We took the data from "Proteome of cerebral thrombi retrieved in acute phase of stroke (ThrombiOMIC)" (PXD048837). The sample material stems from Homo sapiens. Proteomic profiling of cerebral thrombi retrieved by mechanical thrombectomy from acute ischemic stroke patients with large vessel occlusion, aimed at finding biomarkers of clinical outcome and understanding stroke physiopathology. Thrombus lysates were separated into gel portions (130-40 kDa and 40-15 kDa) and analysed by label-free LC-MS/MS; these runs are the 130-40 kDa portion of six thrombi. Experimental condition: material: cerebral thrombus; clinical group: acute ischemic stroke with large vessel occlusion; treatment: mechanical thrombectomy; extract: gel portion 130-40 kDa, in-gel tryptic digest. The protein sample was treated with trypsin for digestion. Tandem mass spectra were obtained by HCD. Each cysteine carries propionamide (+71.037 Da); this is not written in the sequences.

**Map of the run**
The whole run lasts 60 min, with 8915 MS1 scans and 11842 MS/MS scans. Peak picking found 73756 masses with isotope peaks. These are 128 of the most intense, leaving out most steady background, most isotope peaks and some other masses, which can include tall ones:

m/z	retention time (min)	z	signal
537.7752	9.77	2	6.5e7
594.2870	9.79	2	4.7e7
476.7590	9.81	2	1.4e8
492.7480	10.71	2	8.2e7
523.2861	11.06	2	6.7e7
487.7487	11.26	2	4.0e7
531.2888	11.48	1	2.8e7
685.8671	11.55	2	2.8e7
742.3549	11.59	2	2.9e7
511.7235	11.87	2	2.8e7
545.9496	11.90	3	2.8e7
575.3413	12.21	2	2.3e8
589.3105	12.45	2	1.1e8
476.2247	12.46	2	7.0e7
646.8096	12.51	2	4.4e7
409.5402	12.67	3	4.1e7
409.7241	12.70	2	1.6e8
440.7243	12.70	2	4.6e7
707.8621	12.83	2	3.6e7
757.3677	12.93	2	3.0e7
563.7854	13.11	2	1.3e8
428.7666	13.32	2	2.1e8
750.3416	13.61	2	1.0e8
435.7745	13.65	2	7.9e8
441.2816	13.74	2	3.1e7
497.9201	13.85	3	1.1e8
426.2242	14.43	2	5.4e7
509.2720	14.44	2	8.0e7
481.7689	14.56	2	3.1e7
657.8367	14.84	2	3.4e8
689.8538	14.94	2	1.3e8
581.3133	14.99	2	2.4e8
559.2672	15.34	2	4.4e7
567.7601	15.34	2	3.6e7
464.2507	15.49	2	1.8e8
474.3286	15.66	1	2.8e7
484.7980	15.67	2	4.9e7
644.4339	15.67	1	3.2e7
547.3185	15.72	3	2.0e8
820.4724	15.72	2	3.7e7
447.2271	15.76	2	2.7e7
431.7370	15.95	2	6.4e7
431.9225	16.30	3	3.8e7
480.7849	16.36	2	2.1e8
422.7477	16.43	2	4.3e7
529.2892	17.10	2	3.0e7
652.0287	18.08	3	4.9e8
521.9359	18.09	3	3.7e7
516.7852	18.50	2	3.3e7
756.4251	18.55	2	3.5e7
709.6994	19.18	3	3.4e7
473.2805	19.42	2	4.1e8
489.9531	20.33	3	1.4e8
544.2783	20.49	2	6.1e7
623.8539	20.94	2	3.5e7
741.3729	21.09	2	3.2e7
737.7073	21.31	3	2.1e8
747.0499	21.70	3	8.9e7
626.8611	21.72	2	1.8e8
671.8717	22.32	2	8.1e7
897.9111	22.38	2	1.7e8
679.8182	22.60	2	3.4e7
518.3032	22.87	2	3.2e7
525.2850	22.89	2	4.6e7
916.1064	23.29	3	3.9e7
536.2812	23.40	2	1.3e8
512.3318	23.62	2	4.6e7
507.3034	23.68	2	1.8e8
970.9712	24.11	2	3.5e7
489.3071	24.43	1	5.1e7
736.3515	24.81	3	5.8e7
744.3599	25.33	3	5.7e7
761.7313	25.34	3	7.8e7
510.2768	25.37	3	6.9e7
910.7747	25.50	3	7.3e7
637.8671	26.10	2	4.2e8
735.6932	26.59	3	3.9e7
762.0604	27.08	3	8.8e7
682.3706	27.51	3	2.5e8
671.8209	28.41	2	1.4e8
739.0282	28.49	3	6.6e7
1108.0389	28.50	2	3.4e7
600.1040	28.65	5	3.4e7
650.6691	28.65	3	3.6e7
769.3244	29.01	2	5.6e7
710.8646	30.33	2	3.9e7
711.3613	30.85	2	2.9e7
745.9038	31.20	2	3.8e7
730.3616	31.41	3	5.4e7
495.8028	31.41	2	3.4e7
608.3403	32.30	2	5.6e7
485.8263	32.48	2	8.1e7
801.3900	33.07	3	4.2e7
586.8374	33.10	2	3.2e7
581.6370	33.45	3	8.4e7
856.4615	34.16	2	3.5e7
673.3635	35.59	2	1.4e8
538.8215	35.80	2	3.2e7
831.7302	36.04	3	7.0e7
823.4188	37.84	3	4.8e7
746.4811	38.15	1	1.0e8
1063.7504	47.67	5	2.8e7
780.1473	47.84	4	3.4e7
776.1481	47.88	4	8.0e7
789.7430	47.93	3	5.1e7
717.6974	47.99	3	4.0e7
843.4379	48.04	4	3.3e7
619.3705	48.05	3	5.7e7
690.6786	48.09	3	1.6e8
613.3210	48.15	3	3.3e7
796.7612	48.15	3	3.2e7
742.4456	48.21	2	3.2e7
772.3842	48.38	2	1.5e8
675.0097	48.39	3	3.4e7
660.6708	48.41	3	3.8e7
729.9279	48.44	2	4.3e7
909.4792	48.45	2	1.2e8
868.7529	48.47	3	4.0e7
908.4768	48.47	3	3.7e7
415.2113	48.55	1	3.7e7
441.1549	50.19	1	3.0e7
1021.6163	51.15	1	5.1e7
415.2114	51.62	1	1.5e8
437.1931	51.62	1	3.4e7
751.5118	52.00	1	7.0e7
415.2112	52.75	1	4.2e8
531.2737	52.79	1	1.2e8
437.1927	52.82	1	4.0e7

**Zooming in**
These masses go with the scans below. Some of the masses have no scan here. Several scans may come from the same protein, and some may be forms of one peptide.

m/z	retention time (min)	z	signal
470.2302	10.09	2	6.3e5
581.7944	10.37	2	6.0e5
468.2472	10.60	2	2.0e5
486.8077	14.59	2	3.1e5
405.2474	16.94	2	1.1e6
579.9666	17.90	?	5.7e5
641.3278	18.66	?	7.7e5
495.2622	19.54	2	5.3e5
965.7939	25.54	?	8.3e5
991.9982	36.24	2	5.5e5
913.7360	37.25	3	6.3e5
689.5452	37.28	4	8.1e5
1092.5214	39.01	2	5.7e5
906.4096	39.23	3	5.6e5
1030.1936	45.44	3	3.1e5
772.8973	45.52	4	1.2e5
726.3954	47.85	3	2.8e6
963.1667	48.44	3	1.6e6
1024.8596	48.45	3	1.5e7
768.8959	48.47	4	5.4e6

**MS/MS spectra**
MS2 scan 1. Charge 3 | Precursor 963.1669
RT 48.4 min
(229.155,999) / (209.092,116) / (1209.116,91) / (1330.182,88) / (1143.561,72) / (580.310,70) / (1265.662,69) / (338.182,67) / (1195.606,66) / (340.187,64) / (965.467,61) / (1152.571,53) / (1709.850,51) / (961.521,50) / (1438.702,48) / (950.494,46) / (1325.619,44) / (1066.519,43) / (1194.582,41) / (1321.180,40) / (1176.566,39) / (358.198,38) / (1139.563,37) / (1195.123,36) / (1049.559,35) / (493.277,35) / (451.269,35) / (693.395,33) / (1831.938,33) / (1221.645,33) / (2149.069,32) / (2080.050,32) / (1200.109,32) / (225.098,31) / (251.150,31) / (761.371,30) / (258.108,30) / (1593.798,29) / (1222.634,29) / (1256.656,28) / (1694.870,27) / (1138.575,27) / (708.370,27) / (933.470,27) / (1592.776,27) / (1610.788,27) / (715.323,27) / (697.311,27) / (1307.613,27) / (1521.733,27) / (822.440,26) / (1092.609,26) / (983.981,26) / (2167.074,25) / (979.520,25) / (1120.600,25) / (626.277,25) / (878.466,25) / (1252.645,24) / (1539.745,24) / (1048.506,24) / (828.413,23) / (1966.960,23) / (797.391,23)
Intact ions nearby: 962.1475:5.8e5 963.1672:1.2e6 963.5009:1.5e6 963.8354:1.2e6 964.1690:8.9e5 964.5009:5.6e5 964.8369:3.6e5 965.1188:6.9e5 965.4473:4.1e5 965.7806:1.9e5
Peak annotations: {"y2": 229.155, "y3": 358.198, "b7": 715.323, "b8": 828.413, "b9": 965.467, "b10": 1066.519, "b11": 1194.582, "b12": 1325.619, "b13": 1438.702, "b14": 1539.745, "b15": 1610.788, "b16": 1709.850, "b18": 1966.960, "b18²⁺": 983.981, "b19": 2080.050, "b20": 2167.074, "b21²⁺": 1152.571, "b22²⁺": 1209.116, "b23²⁺": 1265.662, "b24²⁺": 1330.182, "y3-H2O": 340.187, "b6-H2O": 626.277, "b7-H2O": 697.311, "b10-H2O": 1048.506, "b11-H2O": 1176.566, "b12-H2O": 1307.613, "b14-H2O": 1521.733, "b14-H2O²⁺": 761.371, "b15-H2O": 1592.776, "b15-NH3²⁺": 797.391, "b20-H2O": 2149.069, "b21-H2O²⁺": 1143.561, "b22-H2O²⁺": 1200.109, "b23-H2O²⁺": 1256.656, "b24-H2O²⁺": 1321.180, "int(SH)": 225.098, "int(LH)": 251.150, "int(QE)": 258.108, "int(ISH)": 338.182, "int(ISHL)": 451.269, "int(HLIE)": 493.277}
Call: EGISQEALHTQMLTAVQEISHLIEPL
Probability: 0.99

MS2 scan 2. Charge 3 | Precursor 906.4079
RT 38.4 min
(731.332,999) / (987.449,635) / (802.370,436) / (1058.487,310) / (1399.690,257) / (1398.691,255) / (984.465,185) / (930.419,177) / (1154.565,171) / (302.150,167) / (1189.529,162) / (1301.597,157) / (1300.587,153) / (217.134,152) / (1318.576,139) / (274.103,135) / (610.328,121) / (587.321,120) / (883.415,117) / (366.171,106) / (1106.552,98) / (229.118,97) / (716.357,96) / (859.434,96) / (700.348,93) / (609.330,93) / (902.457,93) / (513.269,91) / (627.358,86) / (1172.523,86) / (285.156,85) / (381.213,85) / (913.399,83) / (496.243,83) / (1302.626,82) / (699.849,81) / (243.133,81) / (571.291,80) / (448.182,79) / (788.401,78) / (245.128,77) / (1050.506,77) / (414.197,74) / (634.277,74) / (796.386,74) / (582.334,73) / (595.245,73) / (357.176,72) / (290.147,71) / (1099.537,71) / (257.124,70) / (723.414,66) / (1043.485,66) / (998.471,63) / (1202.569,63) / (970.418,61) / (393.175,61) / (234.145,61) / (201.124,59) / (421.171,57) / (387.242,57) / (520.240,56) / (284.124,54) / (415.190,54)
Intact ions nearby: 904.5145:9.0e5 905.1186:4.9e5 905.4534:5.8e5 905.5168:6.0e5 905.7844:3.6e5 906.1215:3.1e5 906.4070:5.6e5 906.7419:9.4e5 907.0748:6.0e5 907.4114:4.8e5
Peak annotations: {"y2": 290.147, "y5": 634.277, "y6": 731.332, "y6²⁺": 366.171, "y7": 802.370, "y8": 930.419, "y9": 987.449, "y10": 1058.487, "y11": 1189.529, "y12": 1318.576, "b4": 448.182, "b5": 595.245, "b9": 1043.485, "b10": 1172.523, "b12": 1300.587, "y7-NH3²⁺": 393.175, "y8-NH3": 913.399, "y9-NH3": 970.418, "int(VE-CO)": 201.124, "int(VE)": 229.118, "int(LE)": 243.133, "int(AGQ)": 257.124, "int(EAGV)": 357.176, "b12 iso1": 1301.597}
Call: FGQDFSTFLEAGVEMAGQAPSQEDR
Probability: 0.99

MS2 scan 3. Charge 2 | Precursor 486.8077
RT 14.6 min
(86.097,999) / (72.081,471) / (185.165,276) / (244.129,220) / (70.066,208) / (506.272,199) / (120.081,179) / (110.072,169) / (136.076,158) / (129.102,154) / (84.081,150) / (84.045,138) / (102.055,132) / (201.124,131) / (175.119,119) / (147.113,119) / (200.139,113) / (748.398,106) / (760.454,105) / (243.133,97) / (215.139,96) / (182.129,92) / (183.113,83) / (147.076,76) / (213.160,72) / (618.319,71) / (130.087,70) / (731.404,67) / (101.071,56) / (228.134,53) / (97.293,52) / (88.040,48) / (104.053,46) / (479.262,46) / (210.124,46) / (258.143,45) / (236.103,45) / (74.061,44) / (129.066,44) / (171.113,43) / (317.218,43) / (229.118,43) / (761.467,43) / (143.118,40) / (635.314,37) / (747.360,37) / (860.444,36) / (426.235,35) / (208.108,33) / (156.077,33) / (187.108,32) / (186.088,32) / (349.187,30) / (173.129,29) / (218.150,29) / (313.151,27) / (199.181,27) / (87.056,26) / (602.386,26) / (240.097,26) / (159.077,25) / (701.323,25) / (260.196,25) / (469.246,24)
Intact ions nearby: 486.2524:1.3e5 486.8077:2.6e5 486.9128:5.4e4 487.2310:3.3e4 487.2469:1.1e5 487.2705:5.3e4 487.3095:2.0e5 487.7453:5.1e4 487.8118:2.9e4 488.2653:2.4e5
Peak annotations: {"y1": 147.113, "y2": 218.150, "y3": 317.218, "y6": 602.386, "y8": 760.454, "b2": 213.160, "y1-H2O": 129.102, "y1-NH3": 130.087, "y2-H2O": 200.139, "y2-NH3": 201.124, "a2": 185.165, "int(AAT)": 244.129, "immonium V": 72.081, "immonium T": 74.061, "immonium K-NH3": 84.081, "immonium L/I": 86.097}
Call: VLSAATIVAK
Probability: 0.70
Alternatives: something unlisted, 0.30

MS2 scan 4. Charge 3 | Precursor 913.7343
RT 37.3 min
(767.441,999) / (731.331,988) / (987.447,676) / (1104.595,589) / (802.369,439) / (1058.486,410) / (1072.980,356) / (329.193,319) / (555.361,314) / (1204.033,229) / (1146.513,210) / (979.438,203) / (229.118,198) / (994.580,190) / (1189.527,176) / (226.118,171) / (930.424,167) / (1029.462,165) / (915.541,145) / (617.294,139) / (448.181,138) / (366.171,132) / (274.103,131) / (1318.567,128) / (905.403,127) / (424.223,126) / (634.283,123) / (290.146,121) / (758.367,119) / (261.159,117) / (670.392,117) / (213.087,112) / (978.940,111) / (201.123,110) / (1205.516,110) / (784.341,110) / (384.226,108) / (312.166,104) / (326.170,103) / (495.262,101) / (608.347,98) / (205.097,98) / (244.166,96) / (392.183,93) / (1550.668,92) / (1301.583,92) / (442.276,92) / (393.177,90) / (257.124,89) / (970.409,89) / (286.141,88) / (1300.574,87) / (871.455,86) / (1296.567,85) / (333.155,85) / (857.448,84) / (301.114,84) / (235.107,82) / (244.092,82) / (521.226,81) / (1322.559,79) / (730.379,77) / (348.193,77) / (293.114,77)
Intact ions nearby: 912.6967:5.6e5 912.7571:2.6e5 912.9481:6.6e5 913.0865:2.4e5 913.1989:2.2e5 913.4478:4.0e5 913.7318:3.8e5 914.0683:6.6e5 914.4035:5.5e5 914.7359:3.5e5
Relative to scan 2, this peptide measures about 21.98 Da heavier. Shared peaks include scan 2's y6, y6²⁺, y7, y8, y9, y10, y11 and y12. Shifted by that mass: that scan's b12 to 1322.559.
Peak annotations: {"y2": 290.146, "y5": 634.283, "y6": 731.331, "y6²⁺": 366.171, "y7": 802.369, "y8": 930.424, "y9": 987.447, "y10": 1058.486, "y11": 1189.527, "y12": 1318.567, "y17²⁺": 905.403, "y18²⁺": 978.940, "y19²⁺": 1029.462, "y20²⁺": 1072.980, "y21²⁺": 1146.513, "y22²⁺": 1204.033, "y24²⁺": 1296.567, "b2": 205.097, "b3": 333.155, "b4": 448.181, "b12": 1322.559, "b14": 1550.668, "y7-NH3²⁺": 393.177, "int(VE-CO)": 201.123, "int(VE)": 229.118, "int(FS)": 235.107, "int(QD)": 244.092, "int(AGQ)": 257.124, "int(FL)": 261.159, "int(GVE)": 286.141, "int(GQD)": 301.114, "y18²⁺ iso1": 979.438}
Call: FGQDFSTFLEAGVEMAGQAPSQEDR with a sodium ion in place of a proton (+21.982 Da); the site is not settled
Probability: 0.90

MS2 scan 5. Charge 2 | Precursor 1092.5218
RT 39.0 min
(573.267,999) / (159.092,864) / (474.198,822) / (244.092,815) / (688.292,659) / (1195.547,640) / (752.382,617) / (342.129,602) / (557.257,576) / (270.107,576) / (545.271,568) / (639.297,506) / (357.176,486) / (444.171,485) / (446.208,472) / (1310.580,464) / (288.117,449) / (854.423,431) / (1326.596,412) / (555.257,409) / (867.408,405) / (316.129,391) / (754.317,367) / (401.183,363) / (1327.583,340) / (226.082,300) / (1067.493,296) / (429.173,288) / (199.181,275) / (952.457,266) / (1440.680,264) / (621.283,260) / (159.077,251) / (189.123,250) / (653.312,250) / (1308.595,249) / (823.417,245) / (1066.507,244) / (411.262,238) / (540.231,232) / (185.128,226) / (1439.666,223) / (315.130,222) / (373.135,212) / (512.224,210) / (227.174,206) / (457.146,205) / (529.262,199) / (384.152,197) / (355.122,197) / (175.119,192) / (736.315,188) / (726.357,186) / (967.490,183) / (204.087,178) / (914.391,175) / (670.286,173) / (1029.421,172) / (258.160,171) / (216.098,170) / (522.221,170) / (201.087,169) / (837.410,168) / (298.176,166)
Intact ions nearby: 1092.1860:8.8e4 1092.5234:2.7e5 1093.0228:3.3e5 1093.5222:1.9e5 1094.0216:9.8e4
Peak annotations: {"y2": 189.123, "b2": 159.077, "b3": 288.117, "b4": 474.198, "b5": 573.267, "b6": 688.292, "b8": 914.391, "b9": 1029.421, "b12": 1326.596, "b13": 1439.666, "b3-H2O": 270.107, "b5-H2O": 555.257, "b6-H2O": 670.286, "a5": 545.271, "int(PTV)": 298.176, "int(AEN)": 315.130, "int(DPE)": 342.129, "int(NEL)": 357.176, "int(ENE)": 373.135, "int(WVD)": 401.183, "int(PTVI)": 411.262, "int(AENE)": 444.171, "int(PEDPT)": 540.231, "int(PEDPTV)": 639.297, "immonium W": 159.092, "b13 iso1": 1440.680}
Call: GTEWVDPEDPTVIAENELLG
Probability: 0.99

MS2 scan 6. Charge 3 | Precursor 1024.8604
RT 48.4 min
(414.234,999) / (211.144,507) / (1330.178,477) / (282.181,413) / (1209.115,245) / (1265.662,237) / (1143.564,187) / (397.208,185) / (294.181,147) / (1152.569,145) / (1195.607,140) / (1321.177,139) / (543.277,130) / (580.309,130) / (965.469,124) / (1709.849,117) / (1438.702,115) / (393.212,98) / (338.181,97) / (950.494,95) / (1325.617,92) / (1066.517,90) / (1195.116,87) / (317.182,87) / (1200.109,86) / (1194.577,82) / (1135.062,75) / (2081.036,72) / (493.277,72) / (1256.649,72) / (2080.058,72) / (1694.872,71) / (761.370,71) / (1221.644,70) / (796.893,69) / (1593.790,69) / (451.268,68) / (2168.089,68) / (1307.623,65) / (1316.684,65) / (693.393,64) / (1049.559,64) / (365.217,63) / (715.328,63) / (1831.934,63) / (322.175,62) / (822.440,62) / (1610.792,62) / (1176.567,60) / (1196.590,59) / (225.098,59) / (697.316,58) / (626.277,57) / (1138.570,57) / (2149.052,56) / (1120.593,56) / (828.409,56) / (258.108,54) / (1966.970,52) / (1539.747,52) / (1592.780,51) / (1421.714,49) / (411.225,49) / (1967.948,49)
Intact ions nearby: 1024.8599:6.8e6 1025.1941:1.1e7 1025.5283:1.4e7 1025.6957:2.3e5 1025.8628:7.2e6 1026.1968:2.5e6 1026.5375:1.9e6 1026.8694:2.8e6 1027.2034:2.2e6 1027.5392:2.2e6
Against scan 1, the neutral mass is about 185.08 Da heavier. The two peak together, so the shorter may have broken off the longer in the ion source. The peaks in common include scan 1's b15, b16, b18, b19, b21²⁺, b22²⁺, b23²⁺ and b24²⁺. Shifted by that mass: scan 1's y2 to 414.234 (y4 here), y3 to 543.277 (y5 here).
Peak annotations: {"y3": 317.182, "y4": 414.234, "y5": 543.277, "b7": 715.328, "b8": 828.409, "b9": 965.469, "b10": 1066.517, "b11": 1194.577, "b12": 1325.617, "b13": 1438.702, "b14": 1539.747, "b15": 1610.792, "b16": 1709.849, "b18": 1966.970, "b19": 2080.058, "b21²⁺": 1152.569, "b22²⁺": 1209.115, "b23²⁺": 1265.662, "b24²⁺": 1330.178, "y4-NH3": 397.208, "b6-H2O": 626.277, "b7-H2O": 697.316, "b11-H2O": 1176.567, "b12-H2O": 1307.623, "b14-H2O²⁺": 761.370, "b15-H2O": 1592.780, "b15-H2O²⁺": 796.893, "b20-H2O": 2149.052, "b21-H2O²⁺": 1143.564, "b22-H2O²⁺": 1200.109, "b23-H2O²⁺": 1256.649, "b24-H2O²⁺": 1321.177, "int(PL)": 211.144, "int(SH)": 225.098, "int(QE)": 258.108, "int(PLA)": 282.181, "int(ISH)": 338.181, "int(EPLA)": 411.225, "int(ISHL)": 451.268, "int(HLIE)": 493.277, "b15-H2O iso1": 1593.790}
Call: EGISQEALHTQMLTAVQEISHLIEPLAN
Probability: 0.99

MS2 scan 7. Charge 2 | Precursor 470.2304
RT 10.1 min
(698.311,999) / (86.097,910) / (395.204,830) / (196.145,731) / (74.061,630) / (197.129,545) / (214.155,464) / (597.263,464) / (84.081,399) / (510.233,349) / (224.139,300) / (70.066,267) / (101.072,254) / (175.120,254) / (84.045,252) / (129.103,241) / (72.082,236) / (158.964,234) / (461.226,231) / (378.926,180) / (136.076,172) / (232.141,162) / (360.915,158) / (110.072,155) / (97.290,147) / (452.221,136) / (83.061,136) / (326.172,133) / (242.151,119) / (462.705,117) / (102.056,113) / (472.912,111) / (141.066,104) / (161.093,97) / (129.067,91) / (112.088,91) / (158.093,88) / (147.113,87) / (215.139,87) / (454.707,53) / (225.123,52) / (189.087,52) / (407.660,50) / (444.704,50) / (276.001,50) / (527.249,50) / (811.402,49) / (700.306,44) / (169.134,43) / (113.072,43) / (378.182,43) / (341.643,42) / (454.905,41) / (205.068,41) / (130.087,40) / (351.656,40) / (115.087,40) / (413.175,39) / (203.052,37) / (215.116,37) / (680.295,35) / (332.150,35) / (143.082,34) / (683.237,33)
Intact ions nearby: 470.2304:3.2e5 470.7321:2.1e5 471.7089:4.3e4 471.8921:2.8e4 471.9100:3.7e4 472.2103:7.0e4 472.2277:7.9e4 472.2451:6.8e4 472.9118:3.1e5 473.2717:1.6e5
Peak annotations: {"y1": 175.120, "y2": 232.141, "y3": 395.204, "y4": 510.233, "y5": 597.263, "y6": 698.311, "y7": 811.402, "b2": 242.151, "y1-NH3": 158.093, "y2-NH3": 215.116, "y3-NH3": 378.182, "y6-H2O": 680.295, "b2-H2O": 224.139, "b2-NH3": 225.123, "b3-NH3": 326.172, "b5-H2O": 527.249, "a1": 101.072, "a2": 214.155, "p-H2O²⁺": 461.226, "int(TS-CO)": 161.093, "int(TS)": 189.087, "int(LT-H2O)": 197.129, "int(LT)": 215.139, "immonium T": 74.061, "immonium Q-NH3": 84.045, "immonium L/I": 86.097, "immonium R-NH3": 112.088, "immonium Y": 136.076}
Call: QLTSDYGR
Probability: 0.99

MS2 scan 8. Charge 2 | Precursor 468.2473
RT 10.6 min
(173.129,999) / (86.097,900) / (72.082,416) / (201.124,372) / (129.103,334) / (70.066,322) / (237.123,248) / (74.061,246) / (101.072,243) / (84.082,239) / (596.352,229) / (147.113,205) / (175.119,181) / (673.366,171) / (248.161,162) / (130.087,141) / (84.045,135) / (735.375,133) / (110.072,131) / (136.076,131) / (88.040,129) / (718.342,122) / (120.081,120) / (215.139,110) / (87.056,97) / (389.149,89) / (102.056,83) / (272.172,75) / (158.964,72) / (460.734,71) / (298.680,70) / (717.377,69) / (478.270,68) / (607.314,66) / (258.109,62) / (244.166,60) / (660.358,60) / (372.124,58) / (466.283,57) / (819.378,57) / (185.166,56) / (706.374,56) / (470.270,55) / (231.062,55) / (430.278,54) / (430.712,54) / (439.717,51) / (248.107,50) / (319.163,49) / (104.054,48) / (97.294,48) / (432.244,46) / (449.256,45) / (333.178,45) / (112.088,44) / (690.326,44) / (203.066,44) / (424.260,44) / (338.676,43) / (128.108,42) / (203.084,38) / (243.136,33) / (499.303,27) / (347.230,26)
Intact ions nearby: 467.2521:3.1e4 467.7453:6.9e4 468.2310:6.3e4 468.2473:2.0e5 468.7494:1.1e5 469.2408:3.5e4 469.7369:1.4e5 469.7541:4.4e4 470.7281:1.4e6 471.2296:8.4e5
Peak annotations: {"y1": 147.113, "y2": 248.161, "y3": 347.230, "y4": 478.270, "y5": 607.314, "y6": 735.375, "b2": 201.124, "y1-H2O": 129.103, "y1-NH3": 130.087, "y6-NH3": 718.342, "a1": 74.061, "a2": 173.129, "int(QEM)": 389.149, "immonium V": 72.082, "immonium E-H2O": 84.045, "immonium K-NH3": 84.082, "immonium Q": 101.072, "immonium E": 102.056, "immonium M": 104.054}
Call: TVQEMVTK
Probability: 0.99

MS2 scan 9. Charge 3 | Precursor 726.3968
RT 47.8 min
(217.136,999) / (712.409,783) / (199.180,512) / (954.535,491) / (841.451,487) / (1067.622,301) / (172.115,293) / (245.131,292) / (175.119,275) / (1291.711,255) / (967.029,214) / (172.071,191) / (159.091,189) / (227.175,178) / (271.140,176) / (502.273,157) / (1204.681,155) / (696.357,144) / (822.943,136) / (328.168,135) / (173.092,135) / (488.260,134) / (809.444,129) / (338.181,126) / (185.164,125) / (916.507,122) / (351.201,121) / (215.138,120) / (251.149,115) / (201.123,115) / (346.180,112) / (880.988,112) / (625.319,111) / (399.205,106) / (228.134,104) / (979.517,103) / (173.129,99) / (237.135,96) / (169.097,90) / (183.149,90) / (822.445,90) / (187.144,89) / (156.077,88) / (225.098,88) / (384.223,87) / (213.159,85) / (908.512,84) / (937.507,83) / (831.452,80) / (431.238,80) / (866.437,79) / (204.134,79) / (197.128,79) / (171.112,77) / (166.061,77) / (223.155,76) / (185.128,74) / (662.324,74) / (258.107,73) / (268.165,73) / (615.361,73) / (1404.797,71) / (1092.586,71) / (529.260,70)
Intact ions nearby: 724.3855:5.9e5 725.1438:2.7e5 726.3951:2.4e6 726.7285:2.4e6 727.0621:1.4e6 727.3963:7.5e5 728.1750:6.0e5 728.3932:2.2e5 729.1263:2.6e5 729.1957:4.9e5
Peak annotations: {"y1": 175.119, "y4": 431.238, "y5": 502.273, "y6": 615.361, "y7": 712.409, "y8": 841.451, "y9": 954.535, "y10": 1067.622, "y11": 1204.681, "y12": 1291.711, "y13": 1404.797, "y15²⁺": 831.452, "y16²⁺": 880.988, "y17²⁺": 916.507, "y18²⁺": 967.029, "b2": 245.131, "b3": 346.180, "y9-NH3": 937.507, "y15-H2O²⁺": 822.445, "y15-NH3²⁺": 822.943, "b3-H2O": 328.168, "b4-H2O": 399.205, "a2": 217.136, "int(AV)": 171.112, "int(TA)": 173.092, "int(IS-CO)": 173.129, "int(LA)": 185.128, "int(LT-CO)": 187.144, "int(LT-H2O)": 197.128, "int(LI-CO)": 199.180, "int(IS)": 201.123, "int(LT)": 215.138, "int(HL-CO)": 223.155, "int(SH)": 225.098, "int(LI)": 227.175, "int(VQ)": 228.134, "int(HL)": 251.149, "int(QE)": 258.107, "int(ISH)": 338.181}
Call: MLTAVQEISHLIEPLANAAR
Probability: 0.99

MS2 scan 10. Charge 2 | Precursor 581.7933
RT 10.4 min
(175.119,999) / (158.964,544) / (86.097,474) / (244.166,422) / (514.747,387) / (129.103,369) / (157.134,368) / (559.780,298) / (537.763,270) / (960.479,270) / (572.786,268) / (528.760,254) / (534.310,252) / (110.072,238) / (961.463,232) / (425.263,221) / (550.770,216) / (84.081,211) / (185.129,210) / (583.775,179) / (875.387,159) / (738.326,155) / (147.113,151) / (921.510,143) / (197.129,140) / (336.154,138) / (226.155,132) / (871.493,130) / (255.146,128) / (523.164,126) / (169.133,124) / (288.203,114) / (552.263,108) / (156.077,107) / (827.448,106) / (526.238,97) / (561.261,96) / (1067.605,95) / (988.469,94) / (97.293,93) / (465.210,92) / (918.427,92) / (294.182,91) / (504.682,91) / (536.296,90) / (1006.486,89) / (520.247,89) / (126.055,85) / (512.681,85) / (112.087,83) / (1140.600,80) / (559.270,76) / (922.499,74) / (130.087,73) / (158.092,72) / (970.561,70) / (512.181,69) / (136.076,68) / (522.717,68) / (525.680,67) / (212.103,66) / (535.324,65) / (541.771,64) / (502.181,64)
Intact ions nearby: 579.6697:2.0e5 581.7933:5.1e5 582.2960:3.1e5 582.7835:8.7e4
Peak annotations: {"y1": 175.119, "y2": 288.203, "y3": 425.263, "y7": 827.448, "b2": 185.129, "b3": 336.154, "b7": 738.326, "b8": 875.387, "b9": 988.469, "y1-NH3": 158.092, "y4-H2O": 536.296, "y9-NH3²⁺": 537.763, "a2": 157.134, "a9": 960.479, "p-H2O²⁺": 572.786, "immonium L/I": 86.097, "immonium H": 110.072, "immonium R-NH3": 112.087}
Call: ALEATTEHIR + a sodium ion in place of a proton (+21.982 Da) (site open)
Probability: 0.90

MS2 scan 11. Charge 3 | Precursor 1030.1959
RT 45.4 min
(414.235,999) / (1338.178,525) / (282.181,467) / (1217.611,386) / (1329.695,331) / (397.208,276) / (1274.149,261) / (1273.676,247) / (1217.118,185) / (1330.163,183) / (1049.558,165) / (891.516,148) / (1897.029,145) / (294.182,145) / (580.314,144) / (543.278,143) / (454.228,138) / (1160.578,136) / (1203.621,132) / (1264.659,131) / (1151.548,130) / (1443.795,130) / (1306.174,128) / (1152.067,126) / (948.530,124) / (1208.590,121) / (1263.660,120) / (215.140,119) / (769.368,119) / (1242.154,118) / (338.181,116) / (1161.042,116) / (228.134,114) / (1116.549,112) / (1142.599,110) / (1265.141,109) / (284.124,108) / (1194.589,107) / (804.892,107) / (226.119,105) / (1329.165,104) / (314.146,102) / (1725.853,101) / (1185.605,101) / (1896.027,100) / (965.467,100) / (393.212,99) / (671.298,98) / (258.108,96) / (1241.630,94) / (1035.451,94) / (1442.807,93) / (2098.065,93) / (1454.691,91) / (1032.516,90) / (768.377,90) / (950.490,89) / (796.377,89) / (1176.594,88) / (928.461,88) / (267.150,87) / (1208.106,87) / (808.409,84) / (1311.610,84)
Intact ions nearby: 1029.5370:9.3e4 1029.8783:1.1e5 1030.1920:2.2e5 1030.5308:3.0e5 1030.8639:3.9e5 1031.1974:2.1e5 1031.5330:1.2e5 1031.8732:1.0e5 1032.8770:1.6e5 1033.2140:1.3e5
Compared with scan 6, this peptide measures about 16.01 Da heavier. Recurring here: that scan's b9, b11, y4 and y5. Shifted by that mass, divided by the ion's charge: scan 6's b13 to 1454.691, b16 to 1725.853, b21²⁺ to 1160.578, b22²⁺ to 1217.118, b24²⁺ to 1338.178.
Peak annotations: {"y4": 414.235, "y5": 543.278, "b9": 965.467, "b11": 1194.589, "b12²⁺": 671.298, "b13": 1454.691, "b16": 1725.853, "b21²⁺": 1160.578, "b22²⁺": 1217.118, "b24²⁺": 1338.178, "y4-NH3": 397.208, "b14-H2O²⁺": 769.368, "b15-H2O²⁺": 804.892, "b21-H2O²⁺": 1151.548, "b21-NH3²⁺": 1152.067, "b22-H2O²⁺": 1208.106, "b22-NH3²⁺": 1208.590, "b23-H2O²⁺": 1264.659, "b23-NH3²⁺": 1265.141, "b24-H2O²⁺": 1329.165, "int(PLA)": 282.181, "int(ISH)": 338.181, "b22²⁺ iso1": 1217.611}
Call: EGISQEALHTQM(+15.99)LTAVQEISHLIEPLAN
Probability: 0.90

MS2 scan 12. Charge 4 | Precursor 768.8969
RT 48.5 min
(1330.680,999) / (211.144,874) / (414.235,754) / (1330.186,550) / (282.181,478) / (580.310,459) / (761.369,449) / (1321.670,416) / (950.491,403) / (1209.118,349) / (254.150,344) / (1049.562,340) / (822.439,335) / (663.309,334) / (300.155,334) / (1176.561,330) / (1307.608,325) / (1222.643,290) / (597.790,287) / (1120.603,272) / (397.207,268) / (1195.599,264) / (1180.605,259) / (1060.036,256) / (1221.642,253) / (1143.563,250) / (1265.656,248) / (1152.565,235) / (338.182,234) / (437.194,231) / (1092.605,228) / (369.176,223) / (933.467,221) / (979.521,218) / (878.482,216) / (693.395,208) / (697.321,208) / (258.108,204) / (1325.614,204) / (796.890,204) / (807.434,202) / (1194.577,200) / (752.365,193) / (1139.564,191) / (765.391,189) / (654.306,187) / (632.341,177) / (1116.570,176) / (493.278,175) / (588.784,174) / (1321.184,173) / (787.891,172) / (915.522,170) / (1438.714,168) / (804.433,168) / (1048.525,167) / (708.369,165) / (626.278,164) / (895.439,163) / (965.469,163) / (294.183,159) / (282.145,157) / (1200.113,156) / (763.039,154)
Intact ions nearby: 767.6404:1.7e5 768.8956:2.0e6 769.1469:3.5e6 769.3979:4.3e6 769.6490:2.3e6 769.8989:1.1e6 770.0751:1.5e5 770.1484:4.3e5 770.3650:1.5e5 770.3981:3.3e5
The same neutral mass as scan 6, at another charge and at about the same time. Shared peaks include scan 6's b11, b12, b13, b21²⁺, b22²⁺, b23²⁺, b24²⁺ and y4.
Peak annotations: {"y4": 414.235, "b3": 300.155, "b9": 965.469, "b11": 1194.577, "b11²⁺": 597.790, "b12": 1325.614, "b12²⁺": 663.309, "b13": 1438.714, "b21²⁺": 1152.565, "b22²⁺": 1209.118, "b23²⁺": 1265.656, "b24²⁺": 1330.186, "y4-NH3": 397.207, "b3-H2O": 282.145, "b4-H2O": 369.176, "b6-H2O": 626.278, "b7-H2O": 697.321, "b11-H2O": 1176.561, "b11-H2O²⁺": 588.784, "b12-H2O": 1307.608, "b12-H2O²⁺": 654.306, "b14-H2O²⁺": 761.369, "b15-H2O²⁺": 796.890, "b21-H2O²⁺": 1143.563, "b22-H2O²⁺": 1200.113, "b24-H2O²⁺": 1321.184, "b24-NH3²⁺": 1321.670, "int(PL)": 211.144, "int(QE)": 258.108, "int(PLA)": 282.181, "int(ISH)": 338.182, "int(HLIE)": 493.278, "b24²⁺ iso1": 1330.680}
Call: EGISQEALHTQMLTAVQEISHLIEPLAN
Probability: 0.90

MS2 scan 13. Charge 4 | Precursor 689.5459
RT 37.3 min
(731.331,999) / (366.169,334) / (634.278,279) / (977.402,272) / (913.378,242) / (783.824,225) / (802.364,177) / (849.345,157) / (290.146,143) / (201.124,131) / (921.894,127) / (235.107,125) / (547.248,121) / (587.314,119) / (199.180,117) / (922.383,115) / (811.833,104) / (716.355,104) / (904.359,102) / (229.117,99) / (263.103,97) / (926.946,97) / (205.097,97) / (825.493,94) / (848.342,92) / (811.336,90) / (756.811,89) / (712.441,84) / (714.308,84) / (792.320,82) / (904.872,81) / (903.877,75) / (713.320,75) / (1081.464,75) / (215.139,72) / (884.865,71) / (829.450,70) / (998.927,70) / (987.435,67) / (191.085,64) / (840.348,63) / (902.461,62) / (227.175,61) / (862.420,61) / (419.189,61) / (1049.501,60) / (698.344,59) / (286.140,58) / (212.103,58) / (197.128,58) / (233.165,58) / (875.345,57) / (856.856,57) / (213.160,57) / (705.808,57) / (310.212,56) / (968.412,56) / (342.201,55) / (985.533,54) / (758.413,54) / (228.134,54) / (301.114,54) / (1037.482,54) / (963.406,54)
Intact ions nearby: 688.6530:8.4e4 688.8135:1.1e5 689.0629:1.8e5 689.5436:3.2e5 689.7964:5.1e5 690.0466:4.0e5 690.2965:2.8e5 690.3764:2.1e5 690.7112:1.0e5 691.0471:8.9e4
Compared with scan 2, the neutral mass is about 37.95 Da heavier. Recurring here: scan 2's y2, y5, y6, y6²⁺, y7 and y9.
Peak annotations: {"y2": 290.146, "y3": 419.189, "y4": 547.248, "y5": 634.278, "y6": 731.331, "y6²⁺": 366.169, "y7": 802.364, "y9": 987.435, "y14²⁺": 756.811, "y15²⁺": 792.320, "y16²⁺": 856.856, "y17²⁺": 913.378, "b2": 205.097, "y6-H2O": 713.320, "y6-NH3": 714.308, "y16-NH3²⁺": 848.342, "y17-NH3²⁺": 904.872, "int(AGV)": 228.134, "int(FS)": 235.107, "int(DF)": 263.103, "int(GQD)": 301.114}
Call: FGQDFSTFLEAGVEMAGQAPSQEDR, carrying a calcium ion in place of two protons (+37.947 Da) at an undetermined site
Probability: 0.90

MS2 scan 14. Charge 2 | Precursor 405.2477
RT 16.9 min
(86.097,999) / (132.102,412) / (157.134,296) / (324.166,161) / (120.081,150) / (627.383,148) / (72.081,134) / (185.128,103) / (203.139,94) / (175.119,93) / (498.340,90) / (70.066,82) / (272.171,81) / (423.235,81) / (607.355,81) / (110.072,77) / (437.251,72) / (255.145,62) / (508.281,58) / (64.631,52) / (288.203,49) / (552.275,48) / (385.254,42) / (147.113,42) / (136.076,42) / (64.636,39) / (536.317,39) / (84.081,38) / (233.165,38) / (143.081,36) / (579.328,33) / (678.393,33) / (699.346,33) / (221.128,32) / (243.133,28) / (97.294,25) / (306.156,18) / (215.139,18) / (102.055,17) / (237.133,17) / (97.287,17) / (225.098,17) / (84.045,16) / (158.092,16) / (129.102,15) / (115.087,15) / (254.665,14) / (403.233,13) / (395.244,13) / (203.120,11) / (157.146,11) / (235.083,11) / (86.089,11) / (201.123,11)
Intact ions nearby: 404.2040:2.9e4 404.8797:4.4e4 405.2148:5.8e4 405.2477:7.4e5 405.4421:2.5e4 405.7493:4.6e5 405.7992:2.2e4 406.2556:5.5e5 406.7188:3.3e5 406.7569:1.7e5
Peak annotations: {"y1": 132.102, "y2": 203.139, "b3": 324.166, "b4": 423.235, "b5": 536.317, "b6": 607.355, "b7": 678.393, "y2-H2O": 185.128, "b3-H2O": 306.156, "int(AA-CO)": 115.087, "int(AA)": 143.081, "int(SH)": 225.098, "int(HV)": 237.133, "int(SHVL)": 437.251, "immonium V": 72.081, "immonium L/I": 86.097, "immonium H": 110.072}
Call: VSHVLAAL
Probability: 0.95

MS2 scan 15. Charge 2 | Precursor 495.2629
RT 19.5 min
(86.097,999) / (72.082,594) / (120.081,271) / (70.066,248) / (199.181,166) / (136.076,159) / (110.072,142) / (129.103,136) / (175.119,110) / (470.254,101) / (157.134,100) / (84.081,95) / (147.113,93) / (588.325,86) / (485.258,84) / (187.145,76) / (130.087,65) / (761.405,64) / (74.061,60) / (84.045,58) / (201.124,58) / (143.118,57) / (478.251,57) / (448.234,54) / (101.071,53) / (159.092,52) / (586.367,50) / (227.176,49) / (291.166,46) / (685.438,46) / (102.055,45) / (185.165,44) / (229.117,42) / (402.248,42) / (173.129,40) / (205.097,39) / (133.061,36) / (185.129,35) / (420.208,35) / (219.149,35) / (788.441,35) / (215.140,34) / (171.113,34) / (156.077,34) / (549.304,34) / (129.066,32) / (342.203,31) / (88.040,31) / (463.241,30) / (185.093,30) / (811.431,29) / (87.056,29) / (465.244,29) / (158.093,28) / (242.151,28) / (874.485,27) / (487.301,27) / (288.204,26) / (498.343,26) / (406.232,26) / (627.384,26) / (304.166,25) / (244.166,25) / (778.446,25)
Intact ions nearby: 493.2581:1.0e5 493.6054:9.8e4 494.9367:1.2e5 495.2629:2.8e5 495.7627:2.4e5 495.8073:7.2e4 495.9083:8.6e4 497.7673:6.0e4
Peak annotations: no ion series assigned
Call: unknown

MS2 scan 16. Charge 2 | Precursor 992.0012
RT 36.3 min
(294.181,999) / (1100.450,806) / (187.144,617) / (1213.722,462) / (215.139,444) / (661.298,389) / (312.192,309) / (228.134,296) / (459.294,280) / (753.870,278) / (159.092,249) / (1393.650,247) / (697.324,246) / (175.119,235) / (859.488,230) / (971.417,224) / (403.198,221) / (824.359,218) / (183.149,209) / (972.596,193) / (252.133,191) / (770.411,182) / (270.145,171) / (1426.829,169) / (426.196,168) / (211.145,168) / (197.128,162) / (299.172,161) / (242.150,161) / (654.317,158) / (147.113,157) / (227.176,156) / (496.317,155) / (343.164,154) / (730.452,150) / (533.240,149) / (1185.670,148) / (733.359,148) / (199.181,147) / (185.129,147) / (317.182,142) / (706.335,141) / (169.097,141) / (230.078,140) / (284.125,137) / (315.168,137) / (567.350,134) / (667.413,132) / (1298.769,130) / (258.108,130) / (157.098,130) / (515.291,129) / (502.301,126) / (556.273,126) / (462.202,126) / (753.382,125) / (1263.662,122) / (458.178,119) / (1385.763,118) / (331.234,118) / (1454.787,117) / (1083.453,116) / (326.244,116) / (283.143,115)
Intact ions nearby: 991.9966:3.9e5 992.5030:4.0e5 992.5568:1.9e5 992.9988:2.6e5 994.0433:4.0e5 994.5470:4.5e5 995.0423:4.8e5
Peak annotations: {"y4": 317.182, "b3": 315.168, "b4": 462.202, "b5": 533.240, "b6": 661.298, "b7": 824.359, "y4-H2O": 299.172, "b2-H2O": 169.097, "b9-NH3": 1083.453, "b12-H2O": 1393.650}
Call: VSQM(+15.99)AQYFEPLTLAAVGAA
Probability: 0.90

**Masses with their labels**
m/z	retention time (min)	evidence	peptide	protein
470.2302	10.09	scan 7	QLTSDYGR	TLN1
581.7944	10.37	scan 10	ALEATTEHIR with a sodium ion in place of a proton (+21.982 Da); the site is not settled	TLN1
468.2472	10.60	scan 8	TVQEMVTK	TLN1
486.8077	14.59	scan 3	VLSAATIVAK (uncertain)	TLN1 (or a close relative), if the peptide is right
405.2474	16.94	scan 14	VSHVLAAL	TLN1
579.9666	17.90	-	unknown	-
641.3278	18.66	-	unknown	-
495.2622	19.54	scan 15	unknown	-
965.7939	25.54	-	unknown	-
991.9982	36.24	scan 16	VSQM(+15.99)AQYFEPLTLAAVGAA	TLN1
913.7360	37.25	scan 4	FGQDFSTFLEAGVEMAGQAPSQEDR with a sodium ion in place of a proton (+21.982 Da); the site is not settled	TLN1
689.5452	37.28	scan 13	FGQDFSTFLEAGVEMAGQAPSQEDR + a calcium ion in place of two protons (+37.947 Da) (site open)	TLN1
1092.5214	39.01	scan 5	GTEWVDPEDPTVIAENELLG	TLN1
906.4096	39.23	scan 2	FGQDFSTFLEAGVEMAGQAPSQEDR	TLN1
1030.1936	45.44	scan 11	EGISQEALHTQM(+15.99)LTAVQEISHLIEPLAN	TLN1
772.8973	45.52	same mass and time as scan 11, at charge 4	EGISQEALHTQM(+15.99)LTAVQEISHLIEPLAN	TLN1
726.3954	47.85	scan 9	MLTAVQEISHLIEPLANAAR	TLN1
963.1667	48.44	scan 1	EGISQEALHTQMLTAVQEISHLIEPL	TLN1
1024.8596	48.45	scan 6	EGISQEALHTQMLTAVQEISHLIEPLAN	TLN1
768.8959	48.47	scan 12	EGISQEALHTQMLTAVQEISHLIEPLAN	TLN1

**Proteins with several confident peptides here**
- Scans 1, 2, 4, 5, 6, 7, 8, 9, 10, 11, 12, 13, 14 and 16: 10 peptides of Talin-1 (TLN1, Q9Y490). These scans cover residues 1274-1298, 1691-1721, 1731-1749, 1867-1874, 1888-1895, 1961-1968, 2145-2154 and 2292-2311 of its 2541 residues. Scan 3 may belong here too.